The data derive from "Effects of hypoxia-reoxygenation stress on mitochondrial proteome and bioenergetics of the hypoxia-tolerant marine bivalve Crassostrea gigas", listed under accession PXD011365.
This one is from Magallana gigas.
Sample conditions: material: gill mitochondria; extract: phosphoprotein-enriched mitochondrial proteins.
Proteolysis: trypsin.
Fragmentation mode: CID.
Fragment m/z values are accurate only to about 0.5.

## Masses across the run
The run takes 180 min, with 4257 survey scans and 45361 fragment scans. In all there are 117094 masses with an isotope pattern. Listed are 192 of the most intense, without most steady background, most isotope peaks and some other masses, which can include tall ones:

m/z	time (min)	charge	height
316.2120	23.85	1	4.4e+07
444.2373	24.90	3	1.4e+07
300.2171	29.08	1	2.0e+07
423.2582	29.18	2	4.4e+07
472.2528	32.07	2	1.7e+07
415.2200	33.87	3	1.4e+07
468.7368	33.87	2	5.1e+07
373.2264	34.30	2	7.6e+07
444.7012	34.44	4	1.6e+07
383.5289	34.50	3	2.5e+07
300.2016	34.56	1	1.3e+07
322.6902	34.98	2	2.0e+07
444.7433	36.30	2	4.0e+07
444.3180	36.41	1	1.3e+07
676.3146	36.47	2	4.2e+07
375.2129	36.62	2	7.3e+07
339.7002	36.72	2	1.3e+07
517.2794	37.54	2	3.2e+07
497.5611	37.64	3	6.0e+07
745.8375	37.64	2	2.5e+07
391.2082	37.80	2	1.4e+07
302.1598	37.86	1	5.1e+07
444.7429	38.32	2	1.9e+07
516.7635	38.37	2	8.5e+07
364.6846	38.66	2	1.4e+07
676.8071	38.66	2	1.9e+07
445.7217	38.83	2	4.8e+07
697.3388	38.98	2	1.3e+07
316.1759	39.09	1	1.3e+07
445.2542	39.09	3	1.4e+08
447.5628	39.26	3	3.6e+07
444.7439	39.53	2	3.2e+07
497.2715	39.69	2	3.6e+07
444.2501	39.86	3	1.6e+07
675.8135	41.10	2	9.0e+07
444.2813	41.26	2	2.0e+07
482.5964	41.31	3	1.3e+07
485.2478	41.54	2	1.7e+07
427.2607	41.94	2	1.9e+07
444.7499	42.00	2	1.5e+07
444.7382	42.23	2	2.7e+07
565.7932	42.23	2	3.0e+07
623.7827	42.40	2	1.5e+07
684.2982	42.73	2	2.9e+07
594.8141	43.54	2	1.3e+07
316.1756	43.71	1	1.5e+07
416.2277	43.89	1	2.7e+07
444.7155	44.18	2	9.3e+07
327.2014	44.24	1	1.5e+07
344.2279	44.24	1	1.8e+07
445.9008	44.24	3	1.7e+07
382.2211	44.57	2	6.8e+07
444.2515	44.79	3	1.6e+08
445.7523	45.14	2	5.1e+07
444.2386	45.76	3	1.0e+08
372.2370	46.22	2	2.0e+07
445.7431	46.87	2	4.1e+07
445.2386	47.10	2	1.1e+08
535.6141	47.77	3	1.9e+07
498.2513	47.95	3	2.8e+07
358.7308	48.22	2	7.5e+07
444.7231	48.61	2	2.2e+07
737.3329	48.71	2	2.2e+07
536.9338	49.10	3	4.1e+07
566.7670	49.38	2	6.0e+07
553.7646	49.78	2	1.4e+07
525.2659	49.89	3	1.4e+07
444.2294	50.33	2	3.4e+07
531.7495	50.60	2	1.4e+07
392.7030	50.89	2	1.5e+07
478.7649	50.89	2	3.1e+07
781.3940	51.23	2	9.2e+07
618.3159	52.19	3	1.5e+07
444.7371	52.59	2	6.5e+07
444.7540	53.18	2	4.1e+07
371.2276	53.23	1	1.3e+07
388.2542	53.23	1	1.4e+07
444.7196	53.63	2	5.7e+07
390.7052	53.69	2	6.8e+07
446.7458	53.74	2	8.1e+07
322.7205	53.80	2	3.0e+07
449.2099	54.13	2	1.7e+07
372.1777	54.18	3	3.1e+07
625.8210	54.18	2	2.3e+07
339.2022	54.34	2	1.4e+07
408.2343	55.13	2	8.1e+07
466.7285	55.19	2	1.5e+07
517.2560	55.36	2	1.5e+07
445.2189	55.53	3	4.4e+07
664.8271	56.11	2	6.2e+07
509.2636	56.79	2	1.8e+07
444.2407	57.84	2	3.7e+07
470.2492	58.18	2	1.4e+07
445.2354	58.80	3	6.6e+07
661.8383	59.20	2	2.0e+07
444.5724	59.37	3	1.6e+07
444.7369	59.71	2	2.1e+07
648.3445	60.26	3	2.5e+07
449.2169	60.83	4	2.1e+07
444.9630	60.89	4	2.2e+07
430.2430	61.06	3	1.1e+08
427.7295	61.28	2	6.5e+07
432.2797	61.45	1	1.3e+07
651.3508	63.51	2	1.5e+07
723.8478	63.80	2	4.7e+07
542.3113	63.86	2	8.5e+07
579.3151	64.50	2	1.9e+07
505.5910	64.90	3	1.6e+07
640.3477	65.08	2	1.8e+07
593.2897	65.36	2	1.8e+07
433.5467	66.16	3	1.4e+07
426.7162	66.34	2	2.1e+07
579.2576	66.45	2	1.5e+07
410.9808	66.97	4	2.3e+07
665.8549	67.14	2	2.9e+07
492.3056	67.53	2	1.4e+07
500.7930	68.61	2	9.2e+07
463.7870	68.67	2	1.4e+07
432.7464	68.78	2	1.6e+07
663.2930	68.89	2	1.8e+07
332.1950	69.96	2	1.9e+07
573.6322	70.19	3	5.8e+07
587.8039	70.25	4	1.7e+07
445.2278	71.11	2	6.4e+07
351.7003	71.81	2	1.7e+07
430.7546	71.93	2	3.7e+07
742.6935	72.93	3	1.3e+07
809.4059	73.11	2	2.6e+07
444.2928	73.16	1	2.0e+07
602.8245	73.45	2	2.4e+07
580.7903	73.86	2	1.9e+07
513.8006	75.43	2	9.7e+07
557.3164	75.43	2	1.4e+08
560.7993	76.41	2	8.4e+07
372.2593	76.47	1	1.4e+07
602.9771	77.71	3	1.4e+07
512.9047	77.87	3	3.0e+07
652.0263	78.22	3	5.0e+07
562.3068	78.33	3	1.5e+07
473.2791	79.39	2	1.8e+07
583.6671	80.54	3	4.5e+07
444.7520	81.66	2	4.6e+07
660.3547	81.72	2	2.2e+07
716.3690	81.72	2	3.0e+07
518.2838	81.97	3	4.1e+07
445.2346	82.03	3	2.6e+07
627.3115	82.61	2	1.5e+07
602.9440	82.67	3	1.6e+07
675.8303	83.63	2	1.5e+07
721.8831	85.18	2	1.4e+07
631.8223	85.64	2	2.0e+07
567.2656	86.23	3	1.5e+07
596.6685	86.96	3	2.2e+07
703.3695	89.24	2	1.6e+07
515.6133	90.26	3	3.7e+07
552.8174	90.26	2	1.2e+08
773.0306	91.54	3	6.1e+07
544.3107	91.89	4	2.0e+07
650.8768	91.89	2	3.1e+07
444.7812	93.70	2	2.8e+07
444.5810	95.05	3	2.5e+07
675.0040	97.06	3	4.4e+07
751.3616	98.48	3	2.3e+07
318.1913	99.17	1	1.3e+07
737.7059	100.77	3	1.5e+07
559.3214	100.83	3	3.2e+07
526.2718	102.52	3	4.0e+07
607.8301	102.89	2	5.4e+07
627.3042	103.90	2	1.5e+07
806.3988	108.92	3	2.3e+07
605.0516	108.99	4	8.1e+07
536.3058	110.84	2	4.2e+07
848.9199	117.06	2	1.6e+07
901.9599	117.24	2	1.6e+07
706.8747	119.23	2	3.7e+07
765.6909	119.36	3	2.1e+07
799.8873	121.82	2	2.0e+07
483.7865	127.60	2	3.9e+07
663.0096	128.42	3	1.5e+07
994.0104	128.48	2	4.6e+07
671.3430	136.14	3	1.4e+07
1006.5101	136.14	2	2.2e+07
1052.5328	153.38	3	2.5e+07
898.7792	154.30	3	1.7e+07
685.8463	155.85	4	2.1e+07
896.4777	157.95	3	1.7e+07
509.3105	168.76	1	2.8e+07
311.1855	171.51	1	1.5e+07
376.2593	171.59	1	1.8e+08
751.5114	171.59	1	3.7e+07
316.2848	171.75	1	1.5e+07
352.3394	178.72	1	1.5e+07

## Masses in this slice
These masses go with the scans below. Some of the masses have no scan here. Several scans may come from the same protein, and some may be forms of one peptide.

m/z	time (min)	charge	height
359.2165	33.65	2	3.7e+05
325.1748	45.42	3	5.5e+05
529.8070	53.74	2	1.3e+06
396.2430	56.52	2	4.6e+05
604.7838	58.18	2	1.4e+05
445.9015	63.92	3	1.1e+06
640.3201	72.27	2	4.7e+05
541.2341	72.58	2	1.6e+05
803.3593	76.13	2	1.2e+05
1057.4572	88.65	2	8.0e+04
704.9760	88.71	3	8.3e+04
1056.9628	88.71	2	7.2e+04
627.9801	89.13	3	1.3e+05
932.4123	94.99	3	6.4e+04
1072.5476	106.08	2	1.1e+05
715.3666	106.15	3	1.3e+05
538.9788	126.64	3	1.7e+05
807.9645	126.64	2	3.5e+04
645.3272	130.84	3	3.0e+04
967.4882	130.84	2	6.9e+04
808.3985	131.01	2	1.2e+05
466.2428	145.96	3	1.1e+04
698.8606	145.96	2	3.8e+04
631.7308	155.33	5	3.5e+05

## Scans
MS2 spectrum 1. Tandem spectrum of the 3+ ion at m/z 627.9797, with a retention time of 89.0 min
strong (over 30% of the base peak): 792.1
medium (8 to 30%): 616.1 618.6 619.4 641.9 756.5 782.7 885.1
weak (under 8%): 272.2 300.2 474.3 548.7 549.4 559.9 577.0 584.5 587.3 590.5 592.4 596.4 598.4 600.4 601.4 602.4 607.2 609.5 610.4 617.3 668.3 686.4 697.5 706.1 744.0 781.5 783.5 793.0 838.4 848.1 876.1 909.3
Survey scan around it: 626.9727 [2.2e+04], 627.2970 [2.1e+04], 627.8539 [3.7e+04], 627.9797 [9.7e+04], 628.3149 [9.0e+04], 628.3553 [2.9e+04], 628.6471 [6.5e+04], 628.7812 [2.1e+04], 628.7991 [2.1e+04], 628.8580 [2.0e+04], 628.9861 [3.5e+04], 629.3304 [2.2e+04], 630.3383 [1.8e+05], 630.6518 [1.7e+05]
Suggested sequence: IWATQPDLASNELHMR, probability 90%
From: 26S proteasome non-ATPase regulatory subunit 13 (A0A8W8MQM2, Magallana gigas)
Peak assignments:
272.2	a2
300.2	b2
600.4	b5
641.9	y11++
668.3	y5-NH3
706.1	y12++
756.5	y13++
782.7	y14-H2O++
792.1	y14++
885.1	y15++

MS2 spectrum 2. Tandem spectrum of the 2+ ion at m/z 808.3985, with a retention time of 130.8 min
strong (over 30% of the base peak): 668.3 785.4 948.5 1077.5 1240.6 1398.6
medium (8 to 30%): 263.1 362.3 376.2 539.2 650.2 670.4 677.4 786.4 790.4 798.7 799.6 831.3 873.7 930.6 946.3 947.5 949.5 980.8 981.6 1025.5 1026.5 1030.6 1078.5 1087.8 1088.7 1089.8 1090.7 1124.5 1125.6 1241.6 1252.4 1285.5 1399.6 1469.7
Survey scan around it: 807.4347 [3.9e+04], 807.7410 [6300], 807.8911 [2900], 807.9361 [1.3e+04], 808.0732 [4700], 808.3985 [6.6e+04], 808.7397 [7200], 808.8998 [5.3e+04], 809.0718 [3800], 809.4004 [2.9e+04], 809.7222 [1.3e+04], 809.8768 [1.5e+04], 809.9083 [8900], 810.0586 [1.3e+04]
Suggested sequence: DFLYEYDPELIAK, probability 99%
From: Nardilysin (A0A8W8J0G1, Magallana gigas)
Peak assignments:
263.1	b2
376.2	b3
539.2	b4
650.2	b5-H2O
668.3	b5
670.4	y6
677.4	y11++
785.4	y7
786.4	y7 isotope
831.3	b6
946.3	b7
947.5	b7 isotope
948.5	y8
949.5	y8 isotope
1025.5	b8-H2O
1026.5	b8-H2O isotope
1077.5	y9
1078.5	y9 isotope
1240.6	y10
1241.6	y10 isotope
1285.5	b10
1398.6	b11
1399.6	b11 isotope
1469.7	b12

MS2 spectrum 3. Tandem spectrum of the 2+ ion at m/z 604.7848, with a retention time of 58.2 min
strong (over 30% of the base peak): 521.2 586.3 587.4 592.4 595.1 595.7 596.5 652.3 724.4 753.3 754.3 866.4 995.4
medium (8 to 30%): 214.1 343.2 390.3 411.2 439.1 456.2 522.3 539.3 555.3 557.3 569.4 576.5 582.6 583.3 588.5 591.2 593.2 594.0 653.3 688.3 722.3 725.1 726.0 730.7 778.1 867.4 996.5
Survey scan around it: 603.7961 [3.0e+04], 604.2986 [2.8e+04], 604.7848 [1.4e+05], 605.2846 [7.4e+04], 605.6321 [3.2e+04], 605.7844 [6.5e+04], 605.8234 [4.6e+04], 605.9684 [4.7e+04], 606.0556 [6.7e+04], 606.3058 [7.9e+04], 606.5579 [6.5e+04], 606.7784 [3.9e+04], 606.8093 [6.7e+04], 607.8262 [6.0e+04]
Suggested sequence: VNELTMMNEK, probability 99%
From: Rootletin-like coiled-coil domain-containing protein (A0A8W8K042, Magallana gigas)
Peak assignments:
214.1	b2
343.2	b3
390.3	y3
439.1	b4-NH3
456.2	b4
521.2	y4
522.3	y4 isotope
539.3	b5-H2O
555.3	y9++
557.3	b5
595.7	precursor-H2O++
652.3	y5
653.3	y5 isotope
688.3	b6
753.3	y6
754.3	y6 isotope
866.4	y7
867.4	y7 isotope
995.4	y8
996.5	y8 isotope

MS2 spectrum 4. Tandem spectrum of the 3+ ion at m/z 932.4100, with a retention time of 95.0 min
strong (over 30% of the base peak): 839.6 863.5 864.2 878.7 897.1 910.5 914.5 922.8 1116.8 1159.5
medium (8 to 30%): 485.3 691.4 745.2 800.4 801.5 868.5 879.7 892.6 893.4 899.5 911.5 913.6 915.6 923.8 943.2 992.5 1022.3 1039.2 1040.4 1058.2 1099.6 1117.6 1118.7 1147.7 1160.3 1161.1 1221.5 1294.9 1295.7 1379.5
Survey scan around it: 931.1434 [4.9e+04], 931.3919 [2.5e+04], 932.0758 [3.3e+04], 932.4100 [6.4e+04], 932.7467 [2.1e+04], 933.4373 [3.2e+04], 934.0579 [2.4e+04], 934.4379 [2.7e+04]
Suggested sequence: N[Deamidated]TSDYVMVEPNYPSSSSYAINNGER, probability 20%; NTSDYVMVEPNYPSSSSYAINN[Deamidated]GER, probability 15%; NTSDYVMVEPN[Deamidated]YPSSSSYAINNGER, probability 10%; NTSDYVMVEPNYPSSSSYAINNGER picked at isotope +1, probability 5%; none of these, probability 50%
From: Uncharacterized protein (A0A8W8KZA3, Magallana gigas), if the peptide is right
Peak assignments for the first candidate:
691.4	y13++
878.7	y16++
893.4	b8-H2O
943.2	y17++
992.5	y18++
1022.3	b9-H2O
1058.2	y19++

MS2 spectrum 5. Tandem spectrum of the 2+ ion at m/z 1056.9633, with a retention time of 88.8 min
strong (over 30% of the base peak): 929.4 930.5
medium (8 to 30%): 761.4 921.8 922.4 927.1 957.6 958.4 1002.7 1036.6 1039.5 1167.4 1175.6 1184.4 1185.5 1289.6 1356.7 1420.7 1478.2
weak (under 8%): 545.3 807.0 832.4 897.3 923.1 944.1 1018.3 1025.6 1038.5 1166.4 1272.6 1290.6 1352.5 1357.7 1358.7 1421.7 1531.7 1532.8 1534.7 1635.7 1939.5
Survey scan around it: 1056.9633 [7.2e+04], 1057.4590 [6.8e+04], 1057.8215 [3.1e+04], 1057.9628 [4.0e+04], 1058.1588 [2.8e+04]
Suggested sequence: FLGC[Carbamidomethyl]TNMNDMPASEQIER, probability 99%
From: 26S proteasome non-ATPase regulatory subunit 13 (A0A8W8MQM2, Magallana gigas)
Peak assignments:
545.3	y4
761.4	y6
832.4	y7
927.1	y16++
929.4	y8
930.5	y8 isotope
1166.4	b10-H2O
1167.4	b10-NH3
1175.6	y10
1184.4	b10
1185.5	b10 isotope
1272.6	y11-NH3
1289.6	y11
1290.6	y11 isotope
1352.5	b12
1420.7	y12
1534.7	y13
1635.7	y14

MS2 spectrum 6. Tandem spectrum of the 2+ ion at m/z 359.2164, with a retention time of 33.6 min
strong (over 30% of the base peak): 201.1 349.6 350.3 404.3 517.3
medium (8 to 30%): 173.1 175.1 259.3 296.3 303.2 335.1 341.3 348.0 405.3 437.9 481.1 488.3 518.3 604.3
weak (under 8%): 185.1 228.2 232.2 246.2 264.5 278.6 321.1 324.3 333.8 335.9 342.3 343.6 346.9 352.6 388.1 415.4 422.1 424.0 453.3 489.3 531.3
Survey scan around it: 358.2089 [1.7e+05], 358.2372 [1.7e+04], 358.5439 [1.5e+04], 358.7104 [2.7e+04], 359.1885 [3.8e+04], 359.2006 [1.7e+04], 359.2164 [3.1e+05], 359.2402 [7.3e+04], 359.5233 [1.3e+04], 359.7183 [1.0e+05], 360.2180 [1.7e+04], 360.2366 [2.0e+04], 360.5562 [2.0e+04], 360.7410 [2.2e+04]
Suggested sequence: ISLTAGR, probability 95%
From: Coatomer subunit delta (CGI_10023524, K1QLP5, Magallana gigas)
Peak assignments:
173.1	a2
175.1	y1
201.1	b2
232.2	y2
259.3	y5++
296.3	b3-H2O
303.2	y3
350.3	precursor-H2O++
404.3	y4
405.3	y4 isotope
415.4	b4
517.3	y5
518.3	y5 isotope
604.3	y6

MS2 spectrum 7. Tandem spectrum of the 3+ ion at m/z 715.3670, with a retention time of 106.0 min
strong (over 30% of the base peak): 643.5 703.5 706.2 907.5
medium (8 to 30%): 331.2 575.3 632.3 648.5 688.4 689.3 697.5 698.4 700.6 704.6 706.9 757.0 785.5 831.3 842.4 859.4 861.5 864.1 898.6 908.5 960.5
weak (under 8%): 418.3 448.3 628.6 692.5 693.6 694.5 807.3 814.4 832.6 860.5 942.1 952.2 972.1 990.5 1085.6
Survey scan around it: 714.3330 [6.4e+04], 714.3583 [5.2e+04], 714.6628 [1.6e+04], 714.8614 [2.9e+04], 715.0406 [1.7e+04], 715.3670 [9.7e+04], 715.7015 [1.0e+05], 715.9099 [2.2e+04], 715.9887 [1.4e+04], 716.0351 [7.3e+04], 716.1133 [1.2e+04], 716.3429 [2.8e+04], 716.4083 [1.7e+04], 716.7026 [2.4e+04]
Suggested sequence: ISFQVLGNPEVEQADVSSPK, probability 99%
From: Nardilysin (A0A8W8J0G1, Magallana gigas)
Peak assignments:
331.2	y3
418.3	y4
448.3	a4
575.3	b5
632.3	y6
643.5	y12++
648.5	b12-H2O++
688.4	b6
700.6	y13++
703.5	y7
704.6	y7 isotope
757.0	b14++
785.5	y15++
831.3	y8
842.4	b8-NH3
859.4	b8
860.5	b8 isotope
864.1	b16++
898.6	b17-H2O++
907.5	b17++
942.1	b18-H2O++
960.5	y9
990.5	b19-H2O++
1085.6	b10

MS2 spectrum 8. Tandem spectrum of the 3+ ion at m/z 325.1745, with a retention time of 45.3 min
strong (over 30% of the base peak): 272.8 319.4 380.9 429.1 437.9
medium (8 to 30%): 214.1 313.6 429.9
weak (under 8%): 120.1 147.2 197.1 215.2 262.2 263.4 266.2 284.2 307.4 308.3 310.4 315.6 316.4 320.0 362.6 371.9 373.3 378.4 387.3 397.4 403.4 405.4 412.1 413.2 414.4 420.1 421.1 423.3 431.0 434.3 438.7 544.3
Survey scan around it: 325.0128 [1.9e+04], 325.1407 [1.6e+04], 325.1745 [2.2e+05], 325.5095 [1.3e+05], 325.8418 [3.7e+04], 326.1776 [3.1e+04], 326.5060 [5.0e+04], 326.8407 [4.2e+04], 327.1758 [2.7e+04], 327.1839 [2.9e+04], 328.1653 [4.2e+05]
Suggested sequence: no reliable match

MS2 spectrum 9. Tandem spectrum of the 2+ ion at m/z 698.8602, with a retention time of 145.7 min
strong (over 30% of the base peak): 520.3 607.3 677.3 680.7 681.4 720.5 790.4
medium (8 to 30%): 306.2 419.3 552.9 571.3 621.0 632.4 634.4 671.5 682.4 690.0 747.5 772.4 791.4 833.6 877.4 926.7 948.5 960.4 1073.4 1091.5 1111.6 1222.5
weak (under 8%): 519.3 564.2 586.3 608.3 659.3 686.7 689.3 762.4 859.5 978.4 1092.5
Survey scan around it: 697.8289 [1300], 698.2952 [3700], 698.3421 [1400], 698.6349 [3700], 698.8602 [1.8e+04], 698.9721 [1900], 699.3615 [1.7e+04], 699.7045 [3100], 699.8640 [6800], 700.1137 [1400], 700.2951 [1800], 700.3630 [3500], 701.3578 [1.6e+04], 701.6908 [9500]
Suggested sequence: GVEYDLLSTLMR, probability 99%
From: Uncharacterized protein (A0A8W8KZA3, Magallana gigas)
Peak assignments:
306.2	y2
419.3	y3
520.3	y4
564.2	b5
607.3	y5
608.3	y5 isotope
621.0	y10++
659.3	b6-H2O
677.3	b6
690.0	precursor-H2O++
720.5	y6
762.4	a7
772.4	b7-H2O
790.4	b7
791.4	b7 isotope
833.6	y7
859.5	b8-H2O
877.4	b8
948.5	y8
960.4	b9-H2O
978.4	b9
1091.5	b10
1092.5	b10 isotope
1111.6	y9
1222.5	b11

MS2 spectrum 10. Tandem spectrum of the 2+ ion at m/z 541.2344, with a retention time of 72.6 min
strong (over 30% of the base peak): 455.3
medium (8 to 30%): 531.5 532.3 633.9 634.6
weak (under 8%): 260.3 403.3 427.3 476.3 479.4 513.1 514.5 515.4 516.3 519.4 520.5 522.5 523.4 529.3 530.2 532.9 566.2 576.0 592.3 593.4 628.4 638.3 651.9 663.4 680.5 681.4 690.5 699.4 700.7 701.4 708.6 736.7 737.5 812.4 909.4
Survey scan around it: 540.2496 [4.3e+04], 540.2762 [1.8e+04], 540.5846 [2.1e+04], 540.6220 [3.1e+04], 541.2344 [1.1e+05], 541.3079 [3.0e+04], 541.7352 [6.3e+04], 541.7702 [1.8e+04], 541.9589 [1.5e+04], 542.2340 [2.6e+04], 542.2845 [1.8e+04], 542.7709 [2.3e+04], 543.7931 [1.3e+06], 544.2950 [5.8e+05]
Suggested sequence: GDPMDYVER, probability 99%
From: Nardilysin (A0A8W8J0G1, Magallana gigas)
Peak assignments:
455.3	y7++
516.3	b5
532.3	precursor-H2O++
566.2	y4
681.4	y5
909.4	y7

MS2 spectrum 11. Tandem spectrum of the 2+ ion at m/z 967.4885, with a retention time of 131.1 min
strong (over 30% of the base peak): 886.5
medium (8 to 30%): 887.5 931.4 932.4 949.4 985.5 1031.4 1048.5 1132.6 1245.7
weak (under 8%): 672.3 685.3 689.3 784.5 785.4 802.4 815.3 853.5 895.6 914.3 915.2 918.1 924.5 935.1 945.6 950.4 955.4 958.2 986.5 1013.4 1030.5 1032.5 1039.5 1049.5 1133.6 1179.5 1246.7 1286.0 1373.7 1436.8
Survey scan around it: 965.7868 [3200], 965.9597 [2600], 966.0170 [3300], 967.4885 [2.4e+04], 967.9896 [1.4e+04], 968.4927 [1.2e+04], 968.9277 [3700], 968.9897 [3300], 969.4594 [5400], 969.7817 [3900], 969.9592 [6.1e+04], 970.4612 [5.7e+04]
Suggested sequence: VSENMQLFVPEDVLTGR, probability 90%
From: Nardilysin (A0A8W8J0G1, Magallana gigas)
Peak assignments:
672.3	b6-NH3
689.3	b6
784.5	b7-H2O
785.4	b7-NH3
802.4	b7
886.5	y8
887.5	y8 isotope
931.4	b8-H2O
932.4	b8-NH3
949.4	b8
950.4	b8 isotope
985.5	y9
986.5	y9 isotope
1030.5	b9-H2O
1031.4	b9-NH3
1032.5	b9-NH3 isotope
1048.5	b9
1049.5	b9 isotope
1132.6	y10
1133.6	y10 isotope
1245.7	y11
1373.7	y12

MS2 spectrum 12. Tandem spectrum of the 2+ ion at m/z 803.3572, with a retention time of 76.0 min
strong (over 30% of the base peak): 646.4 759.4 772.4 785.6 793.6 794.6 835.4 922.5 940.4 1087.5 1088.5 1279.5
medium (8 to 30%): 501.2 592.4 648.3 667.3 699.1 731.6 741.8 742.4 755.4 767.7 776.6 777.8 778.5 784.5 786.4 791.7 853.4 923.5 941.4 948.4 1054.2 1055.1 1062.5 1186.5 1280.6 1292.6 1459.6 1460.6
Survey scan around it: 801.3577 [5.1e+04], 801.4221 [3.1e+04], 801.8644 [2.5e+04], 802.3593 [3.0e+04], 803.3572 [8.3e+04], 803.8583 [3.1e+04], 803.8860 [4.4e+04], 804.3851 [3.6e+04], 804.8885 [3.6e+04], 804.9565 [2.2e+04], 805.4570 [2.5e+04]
Suggested sequence: YYGGNEYIDQVER, probability 90%
From: Serine hydroxymethyltransferase (A0A8W8M8Z4, Magallana gigas)
Peak assignments:
646.4	y5
667.3	b6-NH3
742.4	y6-NH3
759.4	y6
794.6	precursor-H2O++
922.5	y7
923.5	y7 isotope
1186.5	b10-NH3
1279.5	y11
1280.6	y11 isotope

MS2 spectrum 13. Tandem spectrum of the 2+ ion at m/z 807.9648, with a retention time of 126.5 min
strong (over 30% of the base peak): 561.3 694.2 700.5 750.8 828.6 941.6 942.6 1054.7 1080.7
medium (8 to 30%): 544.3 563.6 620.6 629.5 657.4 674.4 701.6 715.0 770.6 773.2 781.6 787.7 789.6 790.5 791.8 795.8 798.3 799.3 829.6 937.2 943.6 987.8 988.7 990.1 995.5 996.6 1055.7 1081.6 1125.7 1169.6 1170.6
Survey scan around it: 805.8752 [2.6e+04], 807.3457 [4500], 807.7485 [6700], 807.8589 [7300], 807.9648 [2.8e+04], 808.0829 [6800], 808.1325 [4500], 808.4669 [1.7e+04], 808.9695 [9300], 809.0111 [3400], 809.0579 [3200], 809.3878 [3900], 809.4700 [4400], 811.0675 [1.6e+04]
Suggested sequence: DLFNAIIKPSELVR, probability 99%
From: Nardilysin (A0A8W8J0G1, Magallana gigas)
Peak assignments:
544.3	b5-NH3
561.3	b5
563.6	y10++
620.6	y11++
657.4	b6-NH3
674.4	b6
694.2	y12++
700.5	y6
701.6	y6 isotope
750.8	y13++
770.6	b7-NH3
799.3	precursor-H2O++
828.6	y7
829.6	y7 isotope
941.6	y8
942.6	y8 isotope
1054.7	y9
1055.7	y9 isotope
1125.7	y10

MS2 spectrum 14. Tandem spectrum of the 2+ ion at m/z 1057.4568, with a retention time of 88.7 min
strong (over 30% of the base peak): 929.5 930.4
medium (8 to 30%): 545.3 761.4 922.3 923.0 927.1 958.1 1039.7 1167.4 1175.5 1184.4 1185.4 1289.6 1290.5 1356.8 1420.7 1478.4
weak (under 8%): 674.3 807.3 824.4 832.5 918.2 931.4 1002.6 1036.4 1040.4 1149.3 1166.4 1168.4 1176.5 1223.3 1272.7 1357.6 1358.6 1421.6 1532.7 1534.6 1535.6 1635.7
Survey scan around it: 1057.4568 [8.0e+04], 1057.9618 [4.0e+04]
Suggested sequence: FLGC[Carbamidomethyl]TNMNDMPASEQIER picked at isotope +1, probability 85%; none of these, probability 15%
From: 26S proteasome non-ATPase regulatory subunit 13 (A0A8W8MQM2, Magallana gigas)
Peak assignments:
545.3	y4
674.3	y5
761.4	y6
807.3	b7-NH3
824.4	b7
832.5	y7
927.1	y16++
929.5	y8
930.4	y8 isotope
1036.4	b9-NH3
1166.4	b10-H2O
1167.4	b10-NH3
1168.4	b10-NH3 isotope
1175.5	y10
1176.5	y10 isotope
1184.4	b10
1185.4	b10 isotope
1272.7	y11-NH3
1289.6	y11
1290.5	y11 isotope
1420.7	y12
1534.6	y13
1535.6	y13 isotope
1635.7	y14

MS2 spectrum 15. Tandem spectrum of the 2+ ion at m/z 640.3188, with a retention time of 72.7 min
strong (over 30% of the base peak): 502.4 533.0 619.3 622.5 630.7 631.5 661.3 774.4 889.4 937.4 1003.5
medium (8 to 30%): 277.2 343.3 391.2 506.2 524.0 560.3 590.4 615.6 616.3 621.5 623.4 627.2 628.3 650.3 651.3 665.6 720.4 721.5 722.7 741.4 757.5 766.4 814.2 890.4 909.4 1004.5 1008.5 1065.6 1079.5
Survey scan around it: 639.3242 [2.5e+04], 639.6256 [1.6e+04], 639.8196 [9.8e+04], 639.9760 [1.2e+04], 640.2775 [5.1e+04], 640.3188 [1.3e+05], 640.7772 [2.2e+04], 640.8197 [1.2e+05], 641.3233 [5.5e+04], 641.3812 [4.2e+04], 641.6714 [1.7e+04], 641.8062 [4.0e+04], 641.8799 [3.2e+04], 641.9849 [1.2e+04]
Suggested sequence: DVGAYLTEQQR, probability 99%
From: 26S proteasome non-ATPase regulatory subunit 13 (A0A8W8MQM2, Magallana gigas)
Peak assignments:
343.3	b4
506.2	b5
560.3	y4
619.3	b6
631.5	precursor-H2O++
661.3	y5
720.4	b7
774.4	y6
937.4	y7
1008.5	y8
1065.6	y9

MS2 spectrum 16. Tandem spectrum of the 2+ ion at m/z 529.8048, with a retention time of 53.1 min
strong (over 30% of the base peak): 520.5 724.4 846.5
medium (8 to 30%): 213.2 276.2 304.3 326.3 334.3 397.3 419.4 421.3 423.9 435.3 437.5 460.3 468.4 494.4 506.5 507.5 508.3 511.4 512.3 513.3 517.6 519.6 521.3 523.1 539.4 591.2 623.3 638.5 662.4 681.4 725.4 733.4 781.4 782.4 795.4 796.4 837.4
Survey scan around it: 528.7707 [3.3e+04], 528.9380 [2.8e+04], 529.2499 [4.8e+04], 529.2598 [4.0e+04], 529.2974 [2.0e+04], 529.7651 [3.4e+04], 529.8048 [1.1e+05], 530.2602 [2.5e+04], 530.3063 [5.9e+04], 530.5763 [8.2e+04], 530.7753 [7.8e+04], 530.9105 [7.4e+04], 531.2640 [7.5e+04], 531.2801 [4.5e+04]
Suggested sequence: VLLAAAVC[Carbamidomethyl]NK, probability 99%
From: Coatomer subunit delta (CGI_10023524, K1QLP5, Magallana gigas)
Peak assignments:
213.2	b2
326.3	b3
397.3	b4
421.3	y3
423.9	y8++
468.4	b5
511.4	a6
539.4	b6
591.2	y5
638.5	b7
662.4	y6
733.4	y7
846.5	y8

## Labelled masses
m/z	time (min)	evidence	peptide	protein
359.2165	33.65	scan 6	ISLTAGR	Coatomer subunit delta (K1QLP5)
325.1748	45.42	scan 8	unlabelled	-
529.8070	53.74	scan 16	VLLAAAVC[Carbamidomethyl]NK	Coatomer subunit delta (K1QLP5)
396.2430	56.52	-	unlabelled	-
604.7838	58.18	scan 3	VNELTMMNEK	Rootletin-like coiled-coil domain-containing protein (A0A8W8K042)
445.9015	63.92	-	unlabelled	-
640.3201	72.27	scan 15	DVGAYLTEQQR	26S proteasome non-ATPase regulatory subunit 13 (A0A8W8MQM2)
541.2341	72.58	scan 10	GDPMDYVER	Nardilysin (A0A8W8J0G1)
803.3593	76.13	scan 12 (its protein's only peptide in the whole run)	YYGGNEYIDQVER	Serine hydroxymethyltransferase (A0A8W8M8Z4) (rests on one peptide)
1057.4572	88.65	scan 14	FLGC[Carbamidomethyl]TNMNDMPASEQIER picked at isotope +1	26S proteasome non-ATPase regulatory subunit 13 (A0A8W8MQM2)
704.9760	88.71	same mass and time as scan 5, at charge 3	FLGC[Carbamidomethyl]TNMNDMPASEQIER	26S proteasome non-ATPase regulatory subunit 13 (A0A8W8MQM2)
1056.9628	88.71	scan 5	FLGC[Carbamidomethyl]TNMNDMPASEQIER	26S proteasome non-ATPase regulatory subunit 13 (A0A8W8MQM2)
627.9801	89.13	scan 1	IWATQPDLASNELHMR	26S proteasome non-ATPase regulatory subunit 13 (A0A8W8MQM2)
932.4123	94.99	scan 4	N[Deamidated]TSDYVMVEPNYPSSSSYAINNGER (only a guess)	Uncharacterized protein (A0A8W8KZA3), if the peptide is right
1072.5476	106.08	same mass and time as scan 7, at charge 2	ISFQVLGNPEVEQADVSSPK	Nardilysin (A0A8W8J0G1)
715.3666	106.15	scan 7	ISFQVLGNPEVEQADVSSPK	Nardilysin (A0A8W8J0G1)
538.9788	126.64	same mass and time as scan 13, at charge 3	DLFNAIIKPSELVR	Nardilysin (A0A8W8J0G1)
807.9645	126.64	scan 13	DLFNAIIKPSELVR	Nardilysin (A0A8W8J0G1)
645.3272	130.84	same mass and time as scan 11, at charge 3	VSENMQLFVPEDVLTGR	Nardilysin (A0A8W8J0G1)
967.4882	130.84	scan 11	VSENMQLFVPEDVLTGR	Nardilysin (A0A8W8J0G1)
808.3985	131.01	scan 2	DFLYEYDPELIAK	Nardilysin (A0A8W8J0G1)
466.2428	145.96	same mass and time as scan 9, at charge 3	GVEYDLLSTLMR	Uncharacterized protein (A0A8W8KZA3)
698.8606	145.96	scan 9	GVEYDLLSTLMR	Uncharacterized protein (A0A8W8KZA3)
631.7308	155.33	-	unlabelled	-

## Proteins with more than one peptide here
- Scans 1, 5, 14 and 15: 3 peptides of 26S proteasome non-ATPase regulatory subunit 13 (A0A8W8MQM2, Magallana gigas). These scans cover residues 4-14, 181-198 and 256-271 of its 378 residues.
- Scans 2, 7, 10, 11 and 13: 5 peptides of Nardilysin (A0A8W8J0G1, Magallana gigas). These scans cover residues 417-455, 660-673 and 940-959 of its 1013 residues.
- Scans 6 and 16: 2 peptides of Coatomer subunit delta (CGI_10023524, K1QLP5, Magallana gigas). These scans cover residues 75-84 and 591-597 of its 820 residues.